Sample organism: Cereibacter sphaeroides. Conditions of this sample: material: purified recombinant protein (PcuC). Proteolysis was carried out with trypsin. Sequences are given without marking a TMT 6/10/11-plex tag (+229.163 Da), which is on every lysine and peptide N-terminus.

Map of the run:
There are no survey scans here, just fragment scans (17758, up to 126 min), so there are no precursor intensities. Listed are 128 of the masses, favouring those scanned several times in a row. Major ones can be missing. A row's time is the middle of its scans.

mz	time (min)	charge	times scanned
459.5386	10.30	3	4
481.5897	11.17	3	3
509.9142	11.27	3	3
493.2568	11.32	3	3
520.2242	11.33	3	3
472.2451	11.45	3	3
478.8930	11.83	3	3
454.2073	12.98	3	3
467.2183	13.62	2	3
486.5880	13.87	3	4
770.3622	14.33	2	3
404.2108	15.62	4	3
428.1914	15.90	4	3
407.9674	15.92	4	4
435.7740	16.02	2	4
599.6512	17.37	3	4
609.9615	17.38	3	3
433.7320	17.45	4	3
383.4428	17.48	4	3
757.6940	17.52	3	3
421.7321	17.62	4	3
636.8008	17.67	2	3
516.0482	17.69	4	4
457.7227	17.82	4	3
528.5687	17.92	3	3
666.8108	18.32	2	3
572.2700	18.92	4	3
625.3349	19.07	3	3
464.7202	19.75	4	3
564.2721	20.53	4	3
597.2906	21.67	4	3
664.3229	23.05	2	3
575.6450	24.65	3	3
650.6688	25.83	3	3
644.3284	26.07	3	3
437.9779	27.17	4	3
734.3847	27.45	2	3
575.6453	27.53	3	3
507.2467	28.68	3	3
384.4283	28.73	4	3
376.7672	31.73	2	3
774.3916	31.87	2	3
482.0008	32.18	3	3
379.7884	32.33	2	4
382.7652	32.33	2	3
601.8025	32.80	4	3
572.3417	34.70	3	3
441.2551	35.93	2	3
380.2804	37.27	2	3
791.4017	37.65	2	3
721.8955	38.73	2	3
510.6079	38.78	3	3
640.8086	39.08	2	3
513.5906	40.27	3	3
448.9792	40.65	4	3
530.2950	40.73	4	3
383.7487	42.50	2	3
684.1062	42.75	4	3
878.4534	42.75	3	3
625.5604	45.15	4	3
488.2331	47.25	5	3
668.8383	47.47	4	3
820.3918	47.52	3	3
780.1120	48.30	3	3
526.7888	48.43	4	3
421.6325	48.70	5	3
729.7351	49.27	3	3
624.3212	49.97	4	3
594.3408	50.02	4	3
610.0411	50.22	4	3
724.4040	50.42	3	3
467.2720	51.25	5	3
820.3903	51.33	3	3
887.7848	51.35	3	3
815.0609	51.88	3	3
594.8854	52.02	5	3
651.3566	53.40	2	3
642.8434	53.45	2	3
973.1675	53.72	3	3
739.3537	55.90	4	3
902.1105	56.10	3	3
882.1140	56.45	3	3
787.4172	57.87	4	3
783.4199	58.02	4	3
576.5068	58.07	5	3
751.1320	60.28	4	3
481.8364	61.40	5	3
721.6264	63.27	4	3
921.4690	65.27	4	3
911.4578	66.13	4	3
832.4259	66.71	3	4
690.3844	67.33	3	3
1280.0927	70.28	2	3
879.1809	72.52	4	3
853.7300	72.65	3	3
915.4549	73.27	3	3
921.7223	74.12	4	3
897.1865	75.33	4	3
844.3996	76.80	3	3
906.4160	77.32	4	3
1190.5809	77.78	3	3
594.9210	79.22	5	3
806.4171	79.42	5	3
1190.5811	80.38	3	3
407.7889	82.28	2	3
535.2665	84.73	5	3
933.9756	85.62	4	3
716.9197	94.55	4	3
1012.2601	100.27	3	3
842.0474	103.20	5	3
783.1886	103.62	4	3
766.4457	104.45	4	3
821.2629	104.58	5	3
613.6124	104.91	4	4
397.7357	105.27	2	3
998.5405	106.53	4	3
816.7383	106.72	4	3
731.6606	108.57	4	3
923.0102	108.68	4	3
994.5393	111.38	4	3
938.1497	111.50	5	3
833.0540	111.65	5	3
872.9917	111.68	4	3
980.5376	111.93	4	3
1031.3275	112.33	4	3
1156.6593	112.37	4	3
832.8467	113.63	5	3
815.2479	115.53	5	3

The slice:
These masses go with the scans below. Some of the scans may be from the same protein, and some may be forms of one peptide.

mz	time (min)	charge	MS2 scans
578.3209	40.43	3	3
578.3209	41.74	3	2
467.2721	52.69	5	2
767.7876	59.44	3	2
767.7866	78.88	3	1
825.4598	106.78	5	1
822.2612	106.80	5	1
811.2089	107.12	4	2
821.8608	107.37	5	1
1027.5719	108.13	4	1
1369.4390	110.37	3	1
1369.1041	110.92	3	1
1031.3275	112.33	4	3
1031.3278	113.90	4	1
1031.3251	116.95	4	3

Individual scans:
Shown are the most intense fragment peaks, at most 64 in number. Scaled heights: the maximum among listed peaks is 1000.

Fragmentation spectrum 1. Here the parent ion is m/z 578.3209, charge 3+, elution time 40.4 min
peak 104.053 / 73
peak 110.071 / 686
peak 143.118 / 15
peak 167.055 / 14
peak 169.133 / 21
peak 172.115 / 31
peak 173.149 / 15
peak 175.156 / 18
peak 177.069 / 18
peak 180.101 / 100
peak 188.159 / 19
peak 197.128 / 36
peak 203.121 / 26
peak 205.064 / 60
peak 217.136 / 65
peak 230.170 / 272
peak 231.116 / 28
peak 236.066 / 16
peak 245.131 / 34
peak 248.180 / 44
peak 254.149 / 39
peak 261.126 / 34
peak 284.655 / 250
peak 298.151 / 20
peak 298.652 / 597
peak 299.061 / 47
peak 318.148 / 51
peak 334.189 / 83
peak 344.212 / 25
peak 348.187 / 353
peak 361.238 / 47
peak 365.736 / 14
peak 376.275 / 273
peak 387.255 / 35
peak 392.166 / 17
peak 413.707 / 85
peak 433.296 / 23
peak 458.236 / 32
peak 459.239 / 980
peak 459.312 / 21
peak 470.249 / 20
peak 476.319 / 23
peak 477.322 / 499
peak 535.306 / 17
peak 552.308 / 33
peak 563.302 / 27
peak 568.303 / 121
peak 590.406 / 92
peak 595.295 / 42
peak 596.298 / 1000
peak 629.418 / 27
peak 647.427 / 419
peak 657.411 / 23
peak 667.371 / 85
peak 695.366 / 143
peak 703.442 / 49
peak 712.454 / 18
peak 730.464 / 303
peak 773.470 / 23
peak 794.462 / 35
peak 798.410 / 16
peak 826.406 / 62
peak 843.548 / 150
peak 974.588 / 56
Peptide matches:
#1 GGDHVMLM[Oxidation]GLTK (0.99)
Protein: Copper chaperone PCu(A)C (RSP_2017, Q3J4W6)
Peak annotations: 376.275 -> y1+, 477.322 -> y2+, 590.406 -> y3+, 647.427 -> y4+, 794.462 -> y5+, 344.212 -> b2+, 459.239 -> b3+, 596.298 -> b4+, 298.652 -> b4++, 695.366 -> b5+, 348.187 -> b5++, 826.406 -> b6+, 413.707 -> b6++, 470.249 -> b7++, 459.312 -> y2-H2O+, 629.418 -> y4-H2O+, 730.464 -> y5-CH4SO+, 843.548 -> y6-CH4SO+, 974.588 -> y7-CH4SO+, 568.303 -> a4+, 667.371 -> a5+, 798.410 -> a6+, 177.069 -> M[Oxidation]G-CO internal, 203.121 -> VM-CO internal, 205.064 -> M[Oxidation]G internal, 217.136 -> ML-CO internal, 231.116 -> VM internal, 245.131 -> ML internal, 261.126 -> LM[Oxidation] internal, 318.148 -> LM[Oxidation]G internal, 392.166 -> MLM[Oxidation] internal, 104.053 -> immonium M, 110.071 -> immonium H, 230.170 -> cleaved tag

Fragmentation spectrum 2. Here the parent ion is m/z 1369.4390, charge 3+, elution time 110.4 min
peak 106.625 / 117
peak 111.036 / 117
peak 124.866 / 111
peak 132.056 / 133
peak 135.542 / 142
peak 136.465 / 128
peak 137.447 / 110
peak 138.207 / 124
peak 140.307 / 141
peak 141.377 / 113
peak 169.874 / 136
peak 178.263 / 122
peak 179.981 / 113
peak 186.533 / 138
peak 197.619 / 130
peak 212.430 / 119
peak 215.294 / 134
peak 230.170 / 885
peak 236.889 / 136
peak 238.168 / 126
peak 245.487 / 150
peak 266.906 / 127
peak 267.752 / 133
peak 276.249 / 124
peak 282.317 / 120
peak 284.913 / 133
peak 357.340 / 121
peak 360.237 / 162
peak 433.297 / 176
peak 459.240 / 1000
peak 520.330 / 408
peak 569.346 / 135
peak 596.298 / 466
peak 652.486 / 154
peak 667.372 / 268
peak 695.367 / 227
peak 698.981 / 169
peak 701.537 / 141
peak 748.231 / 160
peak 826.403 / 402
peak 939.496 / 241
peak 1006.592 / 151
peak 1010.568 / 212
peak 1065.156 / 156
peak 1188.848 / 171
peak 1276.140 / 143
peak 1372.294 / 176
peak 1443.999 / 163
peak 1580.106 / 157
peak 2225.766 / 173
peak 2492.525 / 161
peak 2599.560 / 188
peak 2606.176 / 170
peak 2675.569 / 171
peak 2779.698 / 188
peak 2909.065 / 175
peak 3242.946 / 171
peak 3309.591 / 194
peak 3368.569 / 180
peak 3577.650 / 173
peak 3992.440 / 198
Peptide matches:
#1 GGDHVMLMGLTKPLKEGDEIALTLTFESGK with an M+2 precursor (0.90)
Protein: Copper chaperone PCu(A)C (RSP_2017, Q3J4W6)
Peak annotations: 433.297 -> y2+, 520.330 -> y3+, 1010.568 -> y7+, 459.240 -> b3+, 596.298 -> b4+, 695.367 -> b5+, 826.403 -> b6+, 939.496 -> b7+, 667.372 -> a5+, 230.170 -> cleaved tag

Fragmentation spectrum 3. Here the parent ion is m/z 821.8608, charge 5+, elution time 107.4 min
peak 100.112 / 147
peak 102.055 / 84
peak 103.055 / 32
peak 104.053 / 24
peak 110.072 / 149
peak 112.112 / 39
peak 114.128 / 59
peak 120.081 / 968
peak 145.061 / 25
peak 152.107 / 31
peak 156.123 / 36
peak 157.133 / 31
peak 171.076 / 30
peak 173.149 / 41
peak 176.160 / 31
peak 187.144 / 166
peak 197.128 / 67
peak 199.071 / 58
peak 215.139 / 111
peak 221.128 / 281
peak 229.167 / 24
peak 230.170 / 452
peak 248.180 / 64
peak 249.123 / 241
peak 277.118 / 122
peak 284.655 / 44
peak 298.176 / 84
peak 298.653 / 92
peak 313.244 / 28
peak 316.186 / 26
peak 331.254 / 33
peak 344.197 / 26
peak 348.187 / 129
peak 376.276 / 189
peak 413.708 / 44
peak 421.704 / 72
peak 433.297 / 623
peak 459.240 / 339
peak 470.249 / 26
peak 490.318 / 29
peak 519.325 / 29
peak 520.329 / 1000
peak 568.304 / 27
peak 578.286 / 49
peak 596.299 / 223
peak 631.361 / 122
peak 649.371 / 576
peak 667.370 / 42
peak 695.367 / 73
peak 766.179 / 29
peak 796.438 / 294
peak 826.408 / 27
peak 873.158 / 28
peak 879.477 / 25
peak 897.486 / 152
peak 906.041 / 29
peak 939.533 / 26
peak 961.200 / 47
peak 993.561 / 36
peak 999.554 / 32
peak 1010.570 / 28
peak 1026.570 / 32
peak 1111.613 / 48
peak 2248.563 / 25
Peptide matches:
#1 GGDHVMLMGLTKPLKEGDEIALTLTFESGK with an M+1 precursor (0.90)
Protein: Copper chaperone PCu(A)C (RSP_2017, Q3J4W6)
Peak annotations: 376.276 -> y1+, 433.297 -> y2+, 520.329 -> y3+, 649.371 -> y4+, 796.438 -> y5+, 897.486 -> y6+, 1010.570 -> y7+, 1111.613 -> y8+, 459.240 -> b3+, 596.299 -> b4+, 298.653 -> b4++, 695.367 -> b5+, 348.187 -> b5++, 826.408 -> b6+, 413.708 -> b6++, 470.249 -> b7++, 631.361 -> y4-H2O+, 316.186 -> y4-H2O++, 879.477 -> y6-H2O+, 578.286 -> b4-H2O+, 568.304 -> a4+, 667.370 -> a5+, 145.061 -> SG internal, 187.144 -> LT-CO internal, 197.128 -> LT-H2O internal, 215.139 -> LT internal, 221.128 -> TF-CO internal, 249.123 -> TF internal, 277.118 -> FE internal, 344.197 -> VML internal, 102.055 -> immonium E, 104.053 -> immonium M, 110.072 -> immonium H, 120.081 -> immonium F, 230.170 -> cleaved tag

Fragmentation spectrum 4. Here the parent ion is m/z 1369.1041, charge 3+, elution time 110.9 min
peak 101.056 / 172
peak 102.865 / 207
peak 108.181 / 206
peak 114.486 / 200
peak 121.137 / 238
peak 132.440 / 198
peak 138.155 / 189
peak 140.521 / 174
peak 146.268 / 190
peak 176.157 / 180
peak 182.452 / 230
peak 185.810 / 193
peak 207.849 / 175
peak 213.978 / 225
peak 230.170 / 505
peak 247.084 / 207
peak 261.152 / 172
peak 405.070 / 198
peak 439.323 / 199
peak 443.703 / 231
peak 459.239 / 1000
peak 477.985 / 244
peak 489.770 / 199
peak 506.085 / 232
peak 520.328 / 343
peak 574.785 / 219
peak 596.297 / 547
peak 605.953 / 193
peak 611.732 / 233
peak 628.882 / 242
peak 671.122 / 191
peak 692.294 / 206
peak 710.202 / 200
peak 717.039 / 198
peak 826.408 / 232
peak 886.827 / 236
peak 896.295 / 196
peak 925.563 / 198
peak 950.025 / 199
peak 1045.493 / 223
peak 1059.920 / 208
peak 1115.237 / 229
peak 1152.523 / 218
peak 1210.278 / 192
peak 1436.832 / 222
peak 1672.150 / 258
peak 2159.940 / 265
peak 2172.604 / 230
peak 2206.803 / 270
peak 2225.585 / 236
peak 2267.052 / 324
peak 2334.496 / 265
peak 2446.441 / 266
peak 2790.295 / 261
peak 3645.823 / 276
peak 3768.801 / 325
Peptide matches:
#1 GGDHVMLMGLTKPLKEGDEIALTLTFESGK with an M+1 precursor (0.60)
#2 something else (0.40)
Protein: Copper chaperone PCu(A)C (RSP_2017, Q3J4W6), if the peptide is right
Peak annotations: 520.328 -> y3+, 459.239 -> b3+, 596.297 -> b4+, 826.408 -> b6+, 230.170 -> cleaved tag

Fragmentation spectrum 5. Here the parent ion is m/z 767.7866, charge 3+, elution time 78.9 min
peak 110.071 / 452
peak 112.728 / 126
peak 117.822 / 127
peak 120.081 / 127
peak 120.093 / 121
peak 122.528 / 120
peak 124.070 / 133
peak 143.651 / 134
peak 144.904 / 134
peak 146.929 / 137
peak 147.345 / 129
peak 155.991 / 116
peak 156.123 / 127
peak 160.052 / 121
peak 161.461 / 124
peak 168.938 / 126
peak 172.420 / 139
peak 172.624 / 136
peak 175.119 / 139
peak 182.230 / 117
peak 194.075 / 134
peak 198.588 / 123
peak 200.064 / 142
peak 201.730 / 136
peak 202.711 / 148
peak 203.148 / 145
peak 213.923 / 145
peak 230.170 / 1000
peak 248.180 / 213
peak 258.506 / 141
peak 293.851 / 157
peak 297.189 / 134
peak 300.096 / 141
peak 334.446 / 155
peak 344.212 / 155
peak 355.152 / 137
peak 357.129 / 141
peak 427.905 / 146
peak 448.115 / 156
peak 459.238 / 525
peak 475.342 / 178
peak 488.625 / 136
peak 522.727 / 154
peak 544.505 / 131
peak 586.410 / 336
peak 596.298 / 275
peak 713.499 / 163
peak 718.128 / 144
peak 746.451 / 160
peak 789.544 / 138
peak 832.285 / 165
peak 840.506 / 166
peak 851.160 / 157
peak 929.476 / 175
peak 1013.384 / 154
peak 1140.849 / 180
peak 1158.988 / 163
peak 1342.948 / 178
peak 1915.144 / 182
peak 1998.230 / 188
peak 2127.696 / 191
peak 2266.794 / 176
Peptide matches:
#1 GGDHVM[Oxidation]LMGLTKPLK with an M+1 precursor (0.20)
#2 GGDHVMLM[Oxidation]GLTKPLK with an M+1 precursor (0.20)
#3 something else (0.60)
Positional isomers that this scan does not fully resolve.
Protein: Copper chaperone PCu(A)C (RSP_2017, Q3J4W6), if the peptide is right
Peak annotations (first sequence): 586.410 -> y3+, 344.212 -> b2+, 459.238 -> b3+, 596.298 -> b4+, 110.071 -> immonium H, 230.170 -> cleaved tag

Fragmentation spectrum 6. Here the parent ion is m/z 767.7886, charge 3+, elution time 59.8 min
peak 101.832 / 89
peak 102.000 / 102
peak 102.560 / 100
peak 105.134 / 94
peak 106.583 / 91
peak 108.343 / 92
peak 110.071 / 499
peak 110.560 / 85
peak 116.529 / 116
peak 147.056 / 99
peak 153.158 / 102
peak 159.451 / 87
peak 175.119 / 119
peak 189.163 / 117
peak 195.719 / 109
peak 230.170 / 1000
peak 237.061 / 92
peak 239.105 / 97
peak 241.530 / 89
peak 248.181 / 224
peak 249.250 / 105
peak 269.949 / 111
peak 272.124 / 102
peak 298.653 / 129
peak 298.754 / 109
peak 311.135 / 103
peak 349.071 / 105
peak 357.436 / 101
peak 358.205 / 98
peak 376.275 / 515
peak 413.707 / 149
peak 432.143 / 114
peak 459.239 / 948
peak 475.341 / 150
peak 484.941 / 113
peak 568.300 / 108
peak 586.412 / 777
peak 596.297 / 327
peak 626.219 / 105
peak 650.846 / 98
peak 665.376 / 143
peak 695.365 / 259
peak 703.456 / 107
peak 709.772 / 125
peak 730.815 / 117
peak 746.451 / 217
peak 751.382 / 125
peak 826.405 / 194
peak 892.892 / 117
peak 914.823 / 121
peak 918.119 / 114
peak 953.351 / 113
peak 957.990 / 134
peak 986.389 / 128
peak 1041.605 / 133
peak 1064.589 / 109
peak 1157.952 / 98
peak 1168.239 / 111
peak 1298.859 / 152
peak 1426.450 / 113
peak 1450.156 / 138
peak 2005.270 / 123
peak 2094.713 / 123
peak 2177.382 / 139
Peptide matches:
#1 GGDHVMLM[Oxidation]GLTKPLK with an M+1 precursor (0.75)
#2 something else (0.25)
Protein: Copper chaperone PCu(A)C (RSP_2017, Q3J4W6), if the peptide is right
Peak annotations: 376.275 -> y1+, 586.412 -> y3+, 459.239 -> b3+, 596.297 -> b4+, 298.653 -> b4++, 695.365 -> b5+, 826.405 -> b6+, 413.707 -> b6++, 568.300 -> a4+, 110.071 -> immonium H, 230.170 -> cleaved tag

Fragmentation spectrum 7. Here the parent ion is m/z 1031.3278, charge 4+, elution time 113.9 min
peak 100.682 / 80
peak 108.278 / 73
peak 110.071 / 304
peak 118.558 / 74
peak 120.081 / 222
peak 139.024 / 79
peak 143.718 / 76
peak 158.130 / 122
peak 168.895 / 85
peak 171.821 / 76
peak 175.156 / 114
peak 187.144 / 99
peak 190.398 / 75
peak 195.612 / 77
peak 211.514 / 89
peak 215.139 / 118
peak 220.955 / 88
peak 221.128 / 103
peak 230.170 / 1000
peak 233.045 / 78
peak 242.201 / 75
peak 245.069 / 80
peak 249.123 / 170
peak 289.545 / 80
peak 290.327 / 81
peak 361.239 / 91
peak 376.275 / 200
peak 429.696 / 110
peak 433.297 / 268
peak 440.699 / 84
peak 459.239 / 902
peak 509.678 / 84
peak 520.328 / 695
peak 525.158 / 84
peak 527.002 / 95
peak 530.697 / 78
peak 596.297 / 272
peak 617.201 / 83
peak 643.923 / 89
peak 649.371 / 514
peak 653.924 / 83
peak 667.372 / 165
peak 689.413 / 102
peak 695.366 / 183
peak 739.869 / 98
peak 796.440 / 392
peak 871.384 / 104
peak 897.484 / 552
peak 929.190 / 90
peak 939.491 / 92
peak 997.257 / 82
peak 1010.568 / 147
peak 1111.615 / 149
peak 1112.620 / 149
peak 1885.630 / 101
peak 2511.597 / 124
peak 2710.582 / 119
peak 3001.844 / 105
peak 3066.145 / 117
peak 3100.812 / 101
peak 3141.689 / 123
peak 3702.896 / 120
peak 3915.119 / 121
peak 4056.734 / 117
Peptide matches:
#1 GGDHVMLM[Oxidation]GLTKPLKEGDEIALTLTFESGK with an M+2 precursor (0.85)
#2 something else (0.15)
Protein: Copper chaperone PCu(A)C (RSP_2017, Q3J4W6)
Peak annotations: 376.275 -> y1+, 433.297 -> y2+, 520.328 -> y3+, 649.371 -> y4+, 796.440 -> y5+, 897.484 -> y6+, 1010.568 -> y7+, 1111.615 -> y8+, 459.239 -> b3+, 596.297 -> b4+, 695.366 -> b5+, 939.491 -> b7+, 667.372 -> a5+, 187.144 -> LT-CO internal, 215.139 -> LT internal, 221.128 -> TF-CO internal, 249.123 -> TF internal, 110.071 -> immonium H, 120.081 -> immonium F, 230.170 -> cleaved tag, 1112.620 -> y8+ 13C

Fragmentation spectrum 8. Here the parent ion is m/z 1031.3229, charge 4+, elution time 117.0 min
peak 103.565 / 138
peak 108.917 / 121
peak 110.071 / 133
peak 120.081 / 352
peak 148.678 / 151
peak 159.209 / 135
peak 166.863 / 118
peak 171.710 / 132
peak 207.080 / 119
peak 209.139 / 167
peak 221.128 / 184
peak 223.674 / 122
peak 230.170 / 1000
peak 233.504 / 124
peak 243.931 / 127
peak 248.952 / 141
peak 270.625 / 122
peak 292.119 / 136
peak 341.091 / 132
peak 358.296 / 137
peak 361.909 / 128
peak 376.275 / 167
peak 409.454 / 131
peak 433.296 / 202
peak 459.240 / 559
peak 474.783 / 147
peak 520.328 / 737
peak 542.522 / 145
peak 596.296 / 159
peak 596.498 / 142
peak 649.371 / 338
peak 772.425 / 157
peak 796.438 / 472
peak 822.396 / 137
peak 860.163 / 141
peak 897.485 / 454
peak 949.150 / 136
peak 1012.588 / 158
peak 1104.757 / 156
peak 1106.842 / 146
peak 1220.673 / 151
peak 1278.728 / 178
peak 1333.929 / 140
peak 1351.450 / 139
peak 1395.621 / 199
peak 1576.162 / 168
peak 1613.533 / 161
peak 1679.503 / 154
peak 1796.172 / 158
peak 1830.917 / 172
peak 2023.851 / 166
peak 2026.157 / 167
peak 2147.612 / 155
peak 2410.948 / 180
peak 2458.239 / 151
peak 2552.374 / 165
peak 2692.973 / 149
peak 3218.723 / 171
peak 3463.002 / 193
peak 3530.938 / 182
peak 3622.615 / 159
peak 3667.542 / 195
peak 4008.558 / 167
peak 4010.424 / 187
Peptide matches:
#1 GGDHVM[Oxidation]LMGLTKPLKEGDEIALTLTFESGK with an M+2 precursor (0.55)
#2 GGDHVMLM[Oxidation]GLTKPLKEGDEIALTLTFESGK with an M+2 precursor (0.35)
Positional isomers that this scan does not fully resolve.
Protein: Copper chaperone PCu(A)C (RSP_2017, Q3J4W6)
Peak annotations (first sequence): 376.275 -> y1+, 433.296 -> y2+, 520.328 -> y3+, 649.371 -> y4+, 796.438 -> y5+, 897.485 -> y6+, 459.240 -> b3+, 596.296 -> b4+, 110.071 -> immonium H, 120.081 -> immonium F, 230.170 -> cleaved tag

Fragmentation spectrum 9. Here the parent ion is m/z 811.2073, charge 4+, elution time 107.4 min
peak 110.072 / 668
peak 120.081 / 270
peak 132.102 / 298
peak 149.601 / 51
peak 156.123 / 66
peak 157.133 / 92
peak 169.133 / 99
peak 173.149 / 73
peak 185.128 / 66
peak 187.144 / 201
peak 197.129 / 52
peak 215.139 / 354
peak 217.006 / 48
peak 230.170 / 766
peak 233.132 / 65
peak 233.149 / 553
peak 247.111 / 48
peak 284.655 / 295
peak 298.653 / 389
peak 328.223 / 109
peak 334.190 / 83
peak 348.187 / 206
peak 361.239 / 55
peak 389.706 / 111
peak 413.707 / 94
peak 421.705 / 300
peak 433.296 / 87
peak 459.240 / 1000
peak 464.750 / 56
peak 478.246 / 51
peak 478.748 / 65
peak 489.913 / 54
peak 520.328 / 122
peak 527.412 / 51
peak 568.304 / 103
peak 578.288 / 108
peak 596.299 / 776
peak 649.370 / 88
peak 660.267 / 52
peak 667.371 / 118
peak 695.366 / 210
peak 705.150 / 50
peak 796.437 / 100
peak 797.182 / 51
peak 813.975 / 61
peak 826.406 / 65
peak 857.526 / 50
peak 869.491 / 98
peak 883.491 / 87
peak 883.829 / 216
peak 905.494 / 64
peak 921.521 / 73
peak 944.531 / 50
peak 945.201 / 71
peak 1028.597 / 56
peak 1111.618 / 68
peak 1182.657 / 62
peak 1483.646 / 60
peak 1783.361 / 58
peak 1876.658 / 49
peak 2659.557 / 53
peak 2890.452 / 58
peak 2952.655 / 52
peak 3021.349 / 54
Compared with scan 1, this peptide measures about 1508.86 Da heavier. Recurring here: that scan's b3+, b4+, b4++, b5+ and b5++.
Peptide matches:
#1 GGDHVM[Oxidation]LMGLTKPLKEGDEIALTL (0.55)
#2 GGDHVMLM[Oxidation]GLTKPLKEGDEIALTL (0.30)
Positional isomers that this scan does not fully resolve.
Protein: Copper chaperone PCu(A)C (RSP_2017, Q3J4W6)
Peak annotations (first sequence): 132.102 -> y1+, 233.149 -> y2+, 459.240 -> b3+, 596.299 -> b4+, 298.653 -> b4++, 695.366 -> b5+, 348.187 -> b5++, 421.705 -> b6++, 478.246 -> b7++, 215.139 -> y2-H2O+, 328.223 -> y3-H2O+, 578.288 -> b4-H2O+, 568.304 -> a4+, 667.371 -> a5+, 157.133 -> IA-CO internal, 185.128 -> IA internal, 247.111 -> VM[Oxidation] internal, 869.491 -> PLKEGD internal, 110.072 -> immonium H, 230.170 -> cleaved tag

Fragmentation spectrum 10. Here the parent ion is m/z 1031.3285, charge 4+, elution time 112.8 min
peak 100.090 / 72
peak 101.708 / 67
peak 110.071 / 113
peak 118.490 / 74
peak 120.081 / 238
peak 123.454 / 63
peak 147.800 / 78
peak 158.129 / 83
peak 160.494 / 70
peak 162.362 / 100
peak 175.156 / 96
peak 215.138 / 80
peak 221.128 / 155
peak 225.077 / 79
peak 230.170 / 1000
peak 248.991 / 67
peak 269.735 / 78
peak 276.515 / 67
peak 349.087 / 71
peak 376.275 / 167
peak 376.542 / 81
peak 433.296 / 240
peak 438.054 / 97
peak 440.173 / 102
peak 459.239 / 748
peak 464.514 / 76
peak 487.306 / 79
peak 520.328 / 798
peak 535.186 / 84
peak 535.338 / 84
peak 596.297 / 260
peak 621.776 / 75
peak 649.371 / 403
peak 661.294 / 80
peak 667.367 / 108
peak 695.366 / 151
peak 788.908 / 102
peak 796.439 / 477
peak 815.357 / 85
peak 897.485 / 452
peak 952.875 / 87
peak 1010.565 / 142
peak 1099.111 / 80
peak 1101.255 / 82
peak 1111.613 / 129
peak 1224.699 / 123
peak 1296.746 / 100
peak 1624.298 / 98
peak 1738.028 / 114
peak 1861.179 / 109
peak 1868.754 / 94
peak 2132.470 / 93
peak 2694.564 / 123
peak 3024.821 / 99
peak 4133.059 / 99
Peptide matches:
#1 GGDHVM[Oxidation]LMGLTKPLKEGDEIALTLTFESGK with an M+2 precursor (0.50)
#2 GGDHVMLM[Oxidation]GLTKPLKEGDEIALTLTFESGK with an M+2 precursor (0.40)
Positional isomers that this scan does not fully resolve.
Protein: Copper chaperone PCu(A)C (RSP_2017, Q3J4W6)
Peak annotations (first sequence): 376.275 -> y1+, 433.296 -> y2+, 520.328 -> y3+, 649.371 -> y4+, 796.439 -> y5+, 897.485 -> y6+, 1010.565 -> y7+, 1111.613 -> y8+, 1224.699 -> y9+, 459.239 -> b3+, 596.297 -> b4+, 695.366 -> b5+, 667.367 -> a5+, 215.138 -> LT internal, 487.306 -> KE internal, 110.071 -> immonium H, 120.081 -> immonium F, 230.170 -> cleaved tag

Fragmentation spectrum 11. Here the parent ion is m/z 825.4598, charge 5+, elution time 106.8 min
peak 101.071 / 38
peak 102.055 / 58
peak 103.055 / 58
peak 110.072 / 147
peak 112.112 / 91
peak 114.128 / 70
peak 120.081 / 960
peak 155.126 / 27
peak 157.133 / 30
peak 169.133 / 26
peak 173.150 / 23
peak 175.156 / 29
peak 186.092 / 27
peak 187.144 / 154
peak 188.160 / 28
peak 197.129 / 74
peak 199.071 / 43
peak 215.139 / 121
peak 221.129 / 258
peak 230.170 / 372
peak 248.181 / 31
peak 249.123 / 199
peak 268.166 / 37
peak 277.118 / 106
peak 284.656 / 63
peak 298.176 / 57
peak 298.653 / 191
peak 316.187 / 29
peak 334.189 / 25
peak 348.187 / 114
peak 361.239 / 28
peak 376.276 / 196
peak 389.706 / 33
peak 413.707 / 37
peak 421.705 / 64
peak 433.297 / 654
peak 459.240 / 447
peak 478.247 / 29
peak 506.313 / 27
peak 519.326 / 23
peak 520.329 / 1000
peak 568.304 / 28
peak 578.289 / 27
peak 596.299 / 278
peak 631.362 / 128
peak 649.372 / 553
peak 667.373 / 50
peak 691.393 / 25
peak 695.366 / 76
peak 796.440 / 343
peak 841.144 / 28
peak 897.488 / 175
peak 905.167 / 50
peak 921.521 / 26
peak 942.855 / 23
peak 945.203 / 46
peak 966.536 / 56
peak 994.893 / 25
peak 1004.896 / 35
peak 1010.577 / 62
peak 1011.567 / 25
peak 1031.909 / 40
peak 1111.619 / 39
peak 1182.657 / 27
Peptide matches:
#1 GGDHVM[Oxidation]LMGLTKPLKEGDEIALTLTFESGK with an M+3 precursor (0.85)
#2 GGDHVMLM[Oxidation]GLTKPLKEGDEIALTLTFESGK with an M+3 precursor (0.05)
Positional isomers that this scan does not fully resolve.
Protein: Copper chaperone PCu(A)C (RSP_2017, Q3J4W6)
Peak annotations (first sequence): 376.276 -> y1+, 433.297 -> y2+, 520.329 -> y3+, 649.372 -> y4+, 796.440 -> y5+, 897.488 -> y6+, 1010.577 -> y7+, 1111.619 -> y8+, 459.240 -> b3+, 596.299 -> b4+, 298.653 -> b4++, 695.366 -> b5+, 348.187 -> b5++, 421.705 -> b6++, 478.247 -> b7++, 631.362 -> y4-H2O+, 316.187 -> y4-H2O++, 578.289 -> b4-H2O+, 568.304 -> a4+, 667.373 -> a5+, 187.144 -> LT-CO internal, 197.129 -> LT-H2O internal, 215.139 -> LT internal, 221.129 -> TF-CO internal, 249.123 -> TF internal, 277.118 -> FE internal, 102.055 -> immonium E, 110.072 -> immonium H, 120.081 -> immonium F, 230.170 -> cleaved tag

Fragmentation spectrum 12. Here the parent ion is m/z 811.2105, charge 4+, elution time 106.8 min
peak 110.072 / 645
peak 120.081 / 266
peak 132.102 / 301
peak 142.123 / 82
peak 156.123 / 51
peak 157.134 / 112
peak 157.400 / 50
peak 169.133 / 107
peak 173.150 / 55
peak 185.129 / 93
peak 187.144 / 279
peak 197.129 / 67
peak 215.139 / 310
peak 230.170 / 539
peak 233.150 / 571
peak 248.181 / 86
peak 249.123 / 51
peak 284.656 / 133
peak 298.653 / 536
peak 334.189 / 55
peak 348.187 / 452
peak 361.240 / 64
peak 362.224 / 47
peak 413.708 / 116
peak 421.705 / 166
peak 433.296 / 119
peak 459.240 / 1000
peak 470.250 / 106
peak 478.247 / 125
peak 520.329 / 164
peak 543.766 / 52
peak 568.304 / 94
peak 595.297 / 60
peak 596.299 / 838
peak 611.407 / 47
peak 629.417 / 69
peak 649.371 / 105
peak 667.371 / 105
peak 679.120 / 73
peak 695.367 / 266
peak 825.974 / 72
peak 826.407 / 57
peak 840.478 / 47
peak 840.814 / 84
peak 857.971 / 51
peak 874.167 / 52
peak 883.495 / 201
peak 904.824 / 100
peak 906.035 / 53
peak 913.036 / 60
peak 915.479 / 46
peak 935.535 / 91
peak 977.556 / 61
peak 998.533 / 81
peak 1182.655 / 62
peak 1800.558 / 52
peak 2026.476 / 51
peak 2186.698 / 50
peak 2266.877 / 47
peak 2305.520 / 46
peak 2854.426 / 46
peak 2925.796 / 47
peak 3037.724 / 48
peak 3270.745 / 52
Against scan 1, the neutral mass is about 1508.87 Da heavier. The peaks in common include that scan's b3+, b4+, b4++, b5+, b5++, b6+, b6++ and b7++.
Peptide matches:
#1 GGDHVMLM[Oxidation]GLTKPLKEGDEIALTL (0.60)
#2 GGDHVM[Oxidation]LMGLTKPLKEGDEIALTL (0.30)
Positional isomers that this scan does not fully resolve.
Protein: Copper chaperone PCu(A)C (RSP_2017, Q3J4W6)
Peak annotations (first sequence): 132.102 -> y1+, 233.150 -> y2+, 459.240 -> b3+, 596.299 -> b4+, 298.653 -> b4++, 695.367 -> b5+, 348.187 -> b5++, 826.407 -> b6+, 413.708 -> b6++, 470.250 -> b7++, 543.766 -> b8++, 857.971 -> b12++, 904.824 -> b19+++, 215.139 -> y2-H2O+, 568.304 -> a4+, 667.371 -> a5+, 157.134 -> IA-CO internal, 185.129 -> IA internal, 629.417 -> GLTK internal, 110.072 -> immonium H, 230.170 -> cleaved tag

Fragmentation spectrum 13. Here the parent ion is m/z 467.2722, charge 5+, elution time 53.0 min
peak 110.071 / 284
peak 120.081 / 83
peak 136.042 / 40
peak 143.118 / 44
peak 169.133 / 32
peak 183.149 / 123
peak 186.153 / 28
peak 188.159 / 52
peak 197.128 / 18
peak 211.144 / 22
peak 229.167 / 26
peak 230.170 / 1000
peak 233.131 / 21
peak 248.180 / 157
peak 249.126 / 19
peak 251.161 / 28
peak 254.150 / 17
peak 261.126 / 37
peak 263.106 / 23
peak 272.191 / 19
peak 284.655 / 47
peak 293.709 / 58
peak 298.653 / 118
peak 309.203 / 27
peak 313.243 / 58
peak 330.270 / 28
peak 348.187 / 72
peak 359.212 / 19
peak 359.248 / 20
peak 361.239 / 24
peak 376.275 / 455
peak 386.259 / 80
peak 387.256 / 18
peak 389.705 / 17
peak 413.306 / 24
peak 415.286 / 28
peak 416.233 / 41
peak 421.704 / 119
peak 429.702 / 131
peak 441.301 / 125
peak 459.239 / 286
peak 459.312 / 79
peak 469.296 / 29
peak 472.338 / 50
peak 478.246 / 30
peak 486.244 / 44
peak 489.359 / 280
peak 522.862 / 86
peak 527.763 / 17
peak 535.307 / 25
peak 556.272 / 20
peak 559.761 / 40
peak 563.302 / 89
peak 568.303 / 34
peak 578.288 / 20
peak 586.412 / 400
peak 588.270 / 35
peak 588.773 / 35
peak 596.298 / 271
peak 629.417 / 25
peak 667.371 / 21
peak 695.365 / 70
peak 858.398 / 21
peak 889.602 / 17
Compared with scan 1, the neutral mass is about 599.38 Da heavier. Shared peaks include scan 1's b3+, b4+, b4++, b5+, b5++ and y1+.
Peptide matches:
#1 GGDHVM[Dioxidation]LM[Oxidation]GLTKPLK (0.90)
Protein: Copper chaperone PCu(A)C (RSP_2017, Q3J4W6)
Peak annotations: 376.275 -> y1+, 489.359 -> y2+, 586.412 -> y3+, 293.709 -> y3++, 472.338 -> y4++, 522.862 -> y5++, 459.239 -> b3+, 596.298 -> b4+, 298.653 -> b4++, 695.365 -> b5+, 348.187 -> b5++, 858.398 -> b6+, 429.702 -> b6++, 486.244 -> b7++, 559.761 -> b8++, 588.270 -> b9++, 359.248 -> y1-NH3+, 578.288 -> b4-H2O+, 568.303 -> a4+, 667.371 -> a5+, 183.149 -> PL-CO internal, 211.144 -> PL internal, 233.131 -> LM[Oxidation]-CO internal, 261.126 -> LM[Oxidation] internal, 263.106 -> VM[Dioxidation] internal, 441.301 -> TK-H2O internal, 459.312 -> TK internal, 629.417 -> GLTK internal, 110.071 -> immonium H, 230.170 -> cleaved tag, 588.773 -> b9++ 13C

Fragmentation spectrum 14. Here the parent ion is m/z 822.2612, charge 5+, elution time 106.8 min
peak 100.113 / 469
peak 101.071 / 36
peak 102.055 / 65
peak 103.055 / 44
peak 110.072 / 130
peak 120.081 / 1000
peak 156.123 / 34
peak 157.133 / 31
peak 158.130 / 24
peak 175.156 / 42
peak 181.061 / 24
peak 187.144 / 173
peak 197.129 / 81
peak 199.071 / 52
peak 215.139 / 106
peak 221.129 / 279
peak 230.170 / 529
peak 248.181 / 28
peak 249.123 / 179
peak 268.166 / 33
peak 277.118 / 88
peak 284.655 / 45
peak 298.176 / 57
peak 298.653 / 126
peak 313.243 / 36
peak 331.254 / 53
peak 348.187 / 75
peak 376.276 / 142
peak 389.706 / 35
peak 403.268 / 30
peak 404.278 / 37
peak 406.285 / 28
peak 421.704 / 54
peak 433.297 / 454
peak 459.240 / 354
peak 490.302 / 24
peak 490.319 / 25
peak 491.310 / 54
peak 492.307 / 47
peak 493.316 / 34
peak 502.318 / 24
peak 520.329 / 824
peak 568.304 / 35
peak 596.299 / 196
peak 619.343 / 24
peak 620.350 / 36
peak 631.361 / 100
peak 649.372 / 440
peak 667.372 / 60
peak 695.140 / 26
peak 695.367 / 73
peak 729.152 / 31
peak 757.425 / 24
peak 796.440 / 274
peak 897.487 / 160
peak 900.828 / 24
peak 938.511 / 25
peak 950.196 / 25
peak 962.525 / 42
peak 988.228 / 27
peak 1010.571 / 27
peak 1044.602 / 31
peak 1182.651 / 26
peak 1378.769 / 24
Peptide matches:
#1 GGDHVMLMGLTKPLKEGDEIALTLTFESGK with an M+3 precursor (0.90)
Protein: Copper chaperone PCu(A)C (RSP_2017, Q3J4W6)
Peak annotations: 376.276 -> y1+, 433.297 -> y2+, 520.329 -> y3+, 649.372 -> y4+, 796.440 -> y5+, 897.487 -> y6+, 1010.571 -> y7+, 459.240 -> b3+, 596.299 -> b4+, 298.653 -> b4++, 695.367 -> b5+, 348.187 -> b5++, 502.318 -> y3-H2O+, 631.361 -> y4-H2O+, 568.304 -> a4+, 667.372 -> a5+, 187.144 -> LT-CO internal, 197.129 -> LT-H2O internal, 215.139 -> LT internal, 221.129 -> TF-CO internal, 249.123 -> TF internal, 277.118 -> FE internal, 102.055 -> immonium E, 110.072 -> immonium H, 120.081 -> immonium F, 230.170 -> cleaved tag

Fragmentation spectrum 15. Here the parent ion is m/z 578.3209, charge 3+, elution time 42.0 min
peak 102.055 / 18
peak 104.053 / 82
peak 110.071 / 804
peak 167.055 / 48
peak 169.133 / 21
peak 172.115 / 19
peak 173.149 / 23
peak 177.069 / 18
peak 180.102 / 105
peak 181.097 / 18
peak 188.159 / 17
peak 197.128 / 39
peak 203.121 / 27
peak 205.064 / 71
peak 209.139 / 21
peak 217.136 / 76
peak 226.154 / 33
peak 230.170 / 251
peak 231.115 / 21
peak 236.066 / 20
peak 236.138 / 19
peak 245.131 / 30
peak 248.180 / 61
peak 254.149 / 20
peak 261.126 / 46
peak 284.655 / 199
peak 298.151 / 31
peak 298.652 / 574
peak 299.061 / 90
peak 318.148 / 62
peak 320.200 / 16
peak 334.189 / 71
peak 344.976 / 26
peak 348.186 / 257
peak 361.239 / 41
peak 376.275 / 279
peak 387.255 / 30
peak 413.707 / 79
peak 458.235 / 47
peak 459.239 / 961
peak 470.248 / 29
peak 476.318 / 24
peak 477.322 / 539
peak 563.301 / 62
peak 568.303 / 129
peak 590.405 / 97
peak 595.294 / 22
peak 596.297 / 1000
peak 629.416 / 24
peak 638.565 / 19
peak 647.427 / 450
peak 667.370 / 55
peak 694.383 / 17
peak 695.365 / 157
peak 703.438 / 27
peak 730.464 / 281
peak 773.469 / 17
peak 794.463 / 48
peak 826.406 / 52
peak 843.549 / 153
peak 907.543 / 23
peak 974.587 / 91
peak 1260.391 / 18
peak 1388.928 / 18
Same precursor as scan 1, but 2 min later. Recurring here: scan 1's b6+, b6++, b7++, y1+, y2+, y3+, y4+ and y5+.
Peptide matches:
#1 GGDHVMLM[Oxidation]GLTK (0.99)
Protein: Copper chaperone PCu(A)C (RSP_2017, Q3J4W6)
Peak annotations: 376.275 -> y1+, 477.322 -> y2+, 590.405 -> y3+, 647.427 -> y4+, 794.463 -> y5+, 907.543 -> y6+, 459.239 -> b3+, 596.297 -> b4+, 298.652 -> b4++, 695.365 -> b5+, 348.186 -> b5++, 826.406 -> b6+, 413.707 -> b6++, 470.248 -> b7++, 629.416 -> y4-H2O+, 730.464 -> y5-CH4SO+, 843.549 -> y6-CH4SO+, 974.587 -> y7-CH4SO+, 568.303 -> a4+, 667.370 -> a5+, 177.069 -> M[Oxidation]G-CO internal, 203.121 -> VM-CO internal, 205.064 -> M[Oxidation]G internal, 217.136 -> ML-CO internal, 231.115 -> VM internal, 245.131 -> ML internal, 261.126 -> LM[Oxidation] internal, 318.148 -> LM[Oxidation]G internal, 104.053 -> immonium M, 110.071 -> immonium H, 230.170 -> cleaved tag

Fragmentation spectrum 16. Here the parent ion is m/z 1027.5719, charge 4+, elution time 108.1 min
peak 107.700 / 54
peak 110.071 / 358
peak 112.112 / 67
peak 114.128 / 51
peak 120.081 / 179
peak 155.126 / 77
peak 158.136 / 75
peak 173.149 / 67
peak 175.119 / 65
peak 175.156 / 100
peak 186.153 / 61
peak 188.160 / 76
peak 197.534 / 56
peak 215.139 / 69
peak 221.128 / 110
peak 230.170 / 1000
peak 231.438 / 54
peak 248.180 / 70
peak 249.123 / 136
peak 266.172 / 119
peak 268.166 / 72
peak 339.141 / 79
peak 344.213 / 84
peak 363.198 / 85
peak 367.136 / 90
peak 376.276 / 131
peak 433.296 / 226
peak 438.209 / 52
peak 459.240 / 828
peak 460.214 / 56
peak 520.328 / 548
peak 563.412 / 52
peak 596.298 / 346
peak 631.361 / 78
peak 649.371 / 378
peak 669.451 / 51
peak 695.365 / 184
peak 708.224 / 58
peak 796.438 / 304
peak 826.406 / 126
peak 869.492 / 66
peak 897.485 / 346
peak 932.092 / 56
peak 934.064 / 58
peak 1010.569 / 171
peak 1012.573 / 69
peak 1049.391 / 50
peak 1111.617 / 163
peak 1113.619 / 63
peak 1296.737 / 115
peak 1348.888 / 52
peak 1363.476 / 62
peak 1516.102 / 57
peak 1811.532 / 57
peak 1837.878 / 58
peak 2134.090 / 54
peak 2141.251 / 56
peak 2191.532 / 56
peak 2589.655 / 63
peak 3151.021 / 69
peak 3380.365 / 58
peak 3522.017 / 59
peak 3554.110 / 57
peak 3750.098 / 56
Peptide matches:
#1 GGDHVMLMGLTKPLKEGDEIALTLTFESGK with an M+3 precursor (0.90)
Protein: Copper chaperone PCu(A)C (RSP_2017, Q3J4W6)
Peak annotations: 376.276 -> y1+, 433.296 -> y2+, 520.328 -> y3+, 649.371 -> y4+, 796.438 -> y5+, 897.485 -> y6+, 1010.569 -> y7+, 1111.617 -> y8+, 344.213 -> b2+, 459.240 -> b3+, 596.298 -> b4+, 695.365 -> b5+, 826.406 -> b6+, 631.361 -> y4-H2O+, 215.139 -> LT internal, 221.128 -> TF-CO internal, 249.123 -> TF internal, 669.451 -> LTKP internal, 869.492 -> PLKEGD internal, 110.071 -> immonium H, 120.081 -> immonium F, 230.170 -> cleaved tag

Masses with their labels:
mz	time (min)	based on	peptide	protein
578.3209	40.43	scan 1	GGDHVMLM[Oxidation]GLTK	Copper chaperone PCu(A)C (Q3J4W6)
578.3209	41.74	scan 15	GGDHVMLM[Oxidation]GLTK	Copper chaperone PCu(A)C (Q3J4W6)
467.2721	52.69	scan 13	GGDHVM[Dioxidation]LM[Oxidation]GLTKPLK	Copper chaperone PCu(A)C (Q3J4W6)
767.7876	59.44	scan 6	GGDHVMLM[Oxidation]GLTKPLK with an M+1 precursor (uncertain)	Copper chaperone PCu(A)C (Q3J4W6), if the peptide is right
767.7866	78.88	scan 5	GGDHVM[Oxidation]LMGLTKPLK with an M+1 precursor (only a guess)	Copper chaperone PCu(A)C (Q3J4W6), if the peptide is right
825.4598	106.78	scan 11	GGDHVM[Oxidation]LMGLTKPLKEGDEIALTLTFESGK with an M+3 precursor (site uncertain)	Copper chaperone PCu(A)C (Q3J4W6)
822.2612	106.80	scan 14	GGDHVMLMGLTKPLKEGDEIALTLTFESGK with an M+3 precursor	Copper chaperone PCu(A)C (Q3J4W6)
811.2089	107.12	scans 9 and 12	GGDHVMLM[Oxidation]GLTKPLKEGDEIALTL (site uncertain)	Copper chaperone PCu(A)C (Q3J4W6)
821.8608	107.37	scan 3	GGDHVMLMGLTKPLKEGDEIALTLTFESGK with an M+1 precursor	Copper chaperone PCu(A)C (Q3J4W6)
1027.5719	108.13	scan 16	GGDHVMLMGLTKPLKEGDEIALTLTFESGK with an M+3 precursor	Copper chaperone PCu(A)C (Q3J4W6)
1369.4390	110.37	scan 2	GGDHVMLMGLTKPLKEGDEIALTLTFESGK with an M+2 precursor	Copper chaperone PCu(A)C (Q3J4W6)
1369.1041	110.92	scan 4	GGDHVMLMGLTKPLKEGDEIALTLTFESGK with an M+1 precursor (uncertain)	Copper chaperone PCu(A)C (Q3J4W6), if the peptide is right
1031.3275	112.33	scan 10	GGDHVM[Oxidation]LMGLTKPLKEGDEIALTLTFESGK with an M+2 precursor (site uncertain)	Copper chaperone PCu(A)C (Q3J4W6)
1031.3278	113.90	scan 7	GGDHVMLM[Oxidation]GLTKPLKEGDEIALTLTFESGK with an M+2 precursor	Copper chaperone PCu(A)C (Q3J4W6)
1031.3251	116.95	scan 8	GGDHVM[Oxidation]LMGLTKPLKEGDEIALTLTFESGK with an M+2 precursor (site uncertain)	Copper chaperone PCu(A)C (Q3J4W6)

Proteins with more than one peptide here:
- Scans 1, 2, 3, 7, 8, 9, 10, 11, 12, 13, 14, 15 and 16: 4 peptides of Copper chaperone PCu(A)C (RSP_2017, Q3J4W6). These scans cover residues 104-133 of its 160 residues. Scans 4, 5 and 6 may belong here too.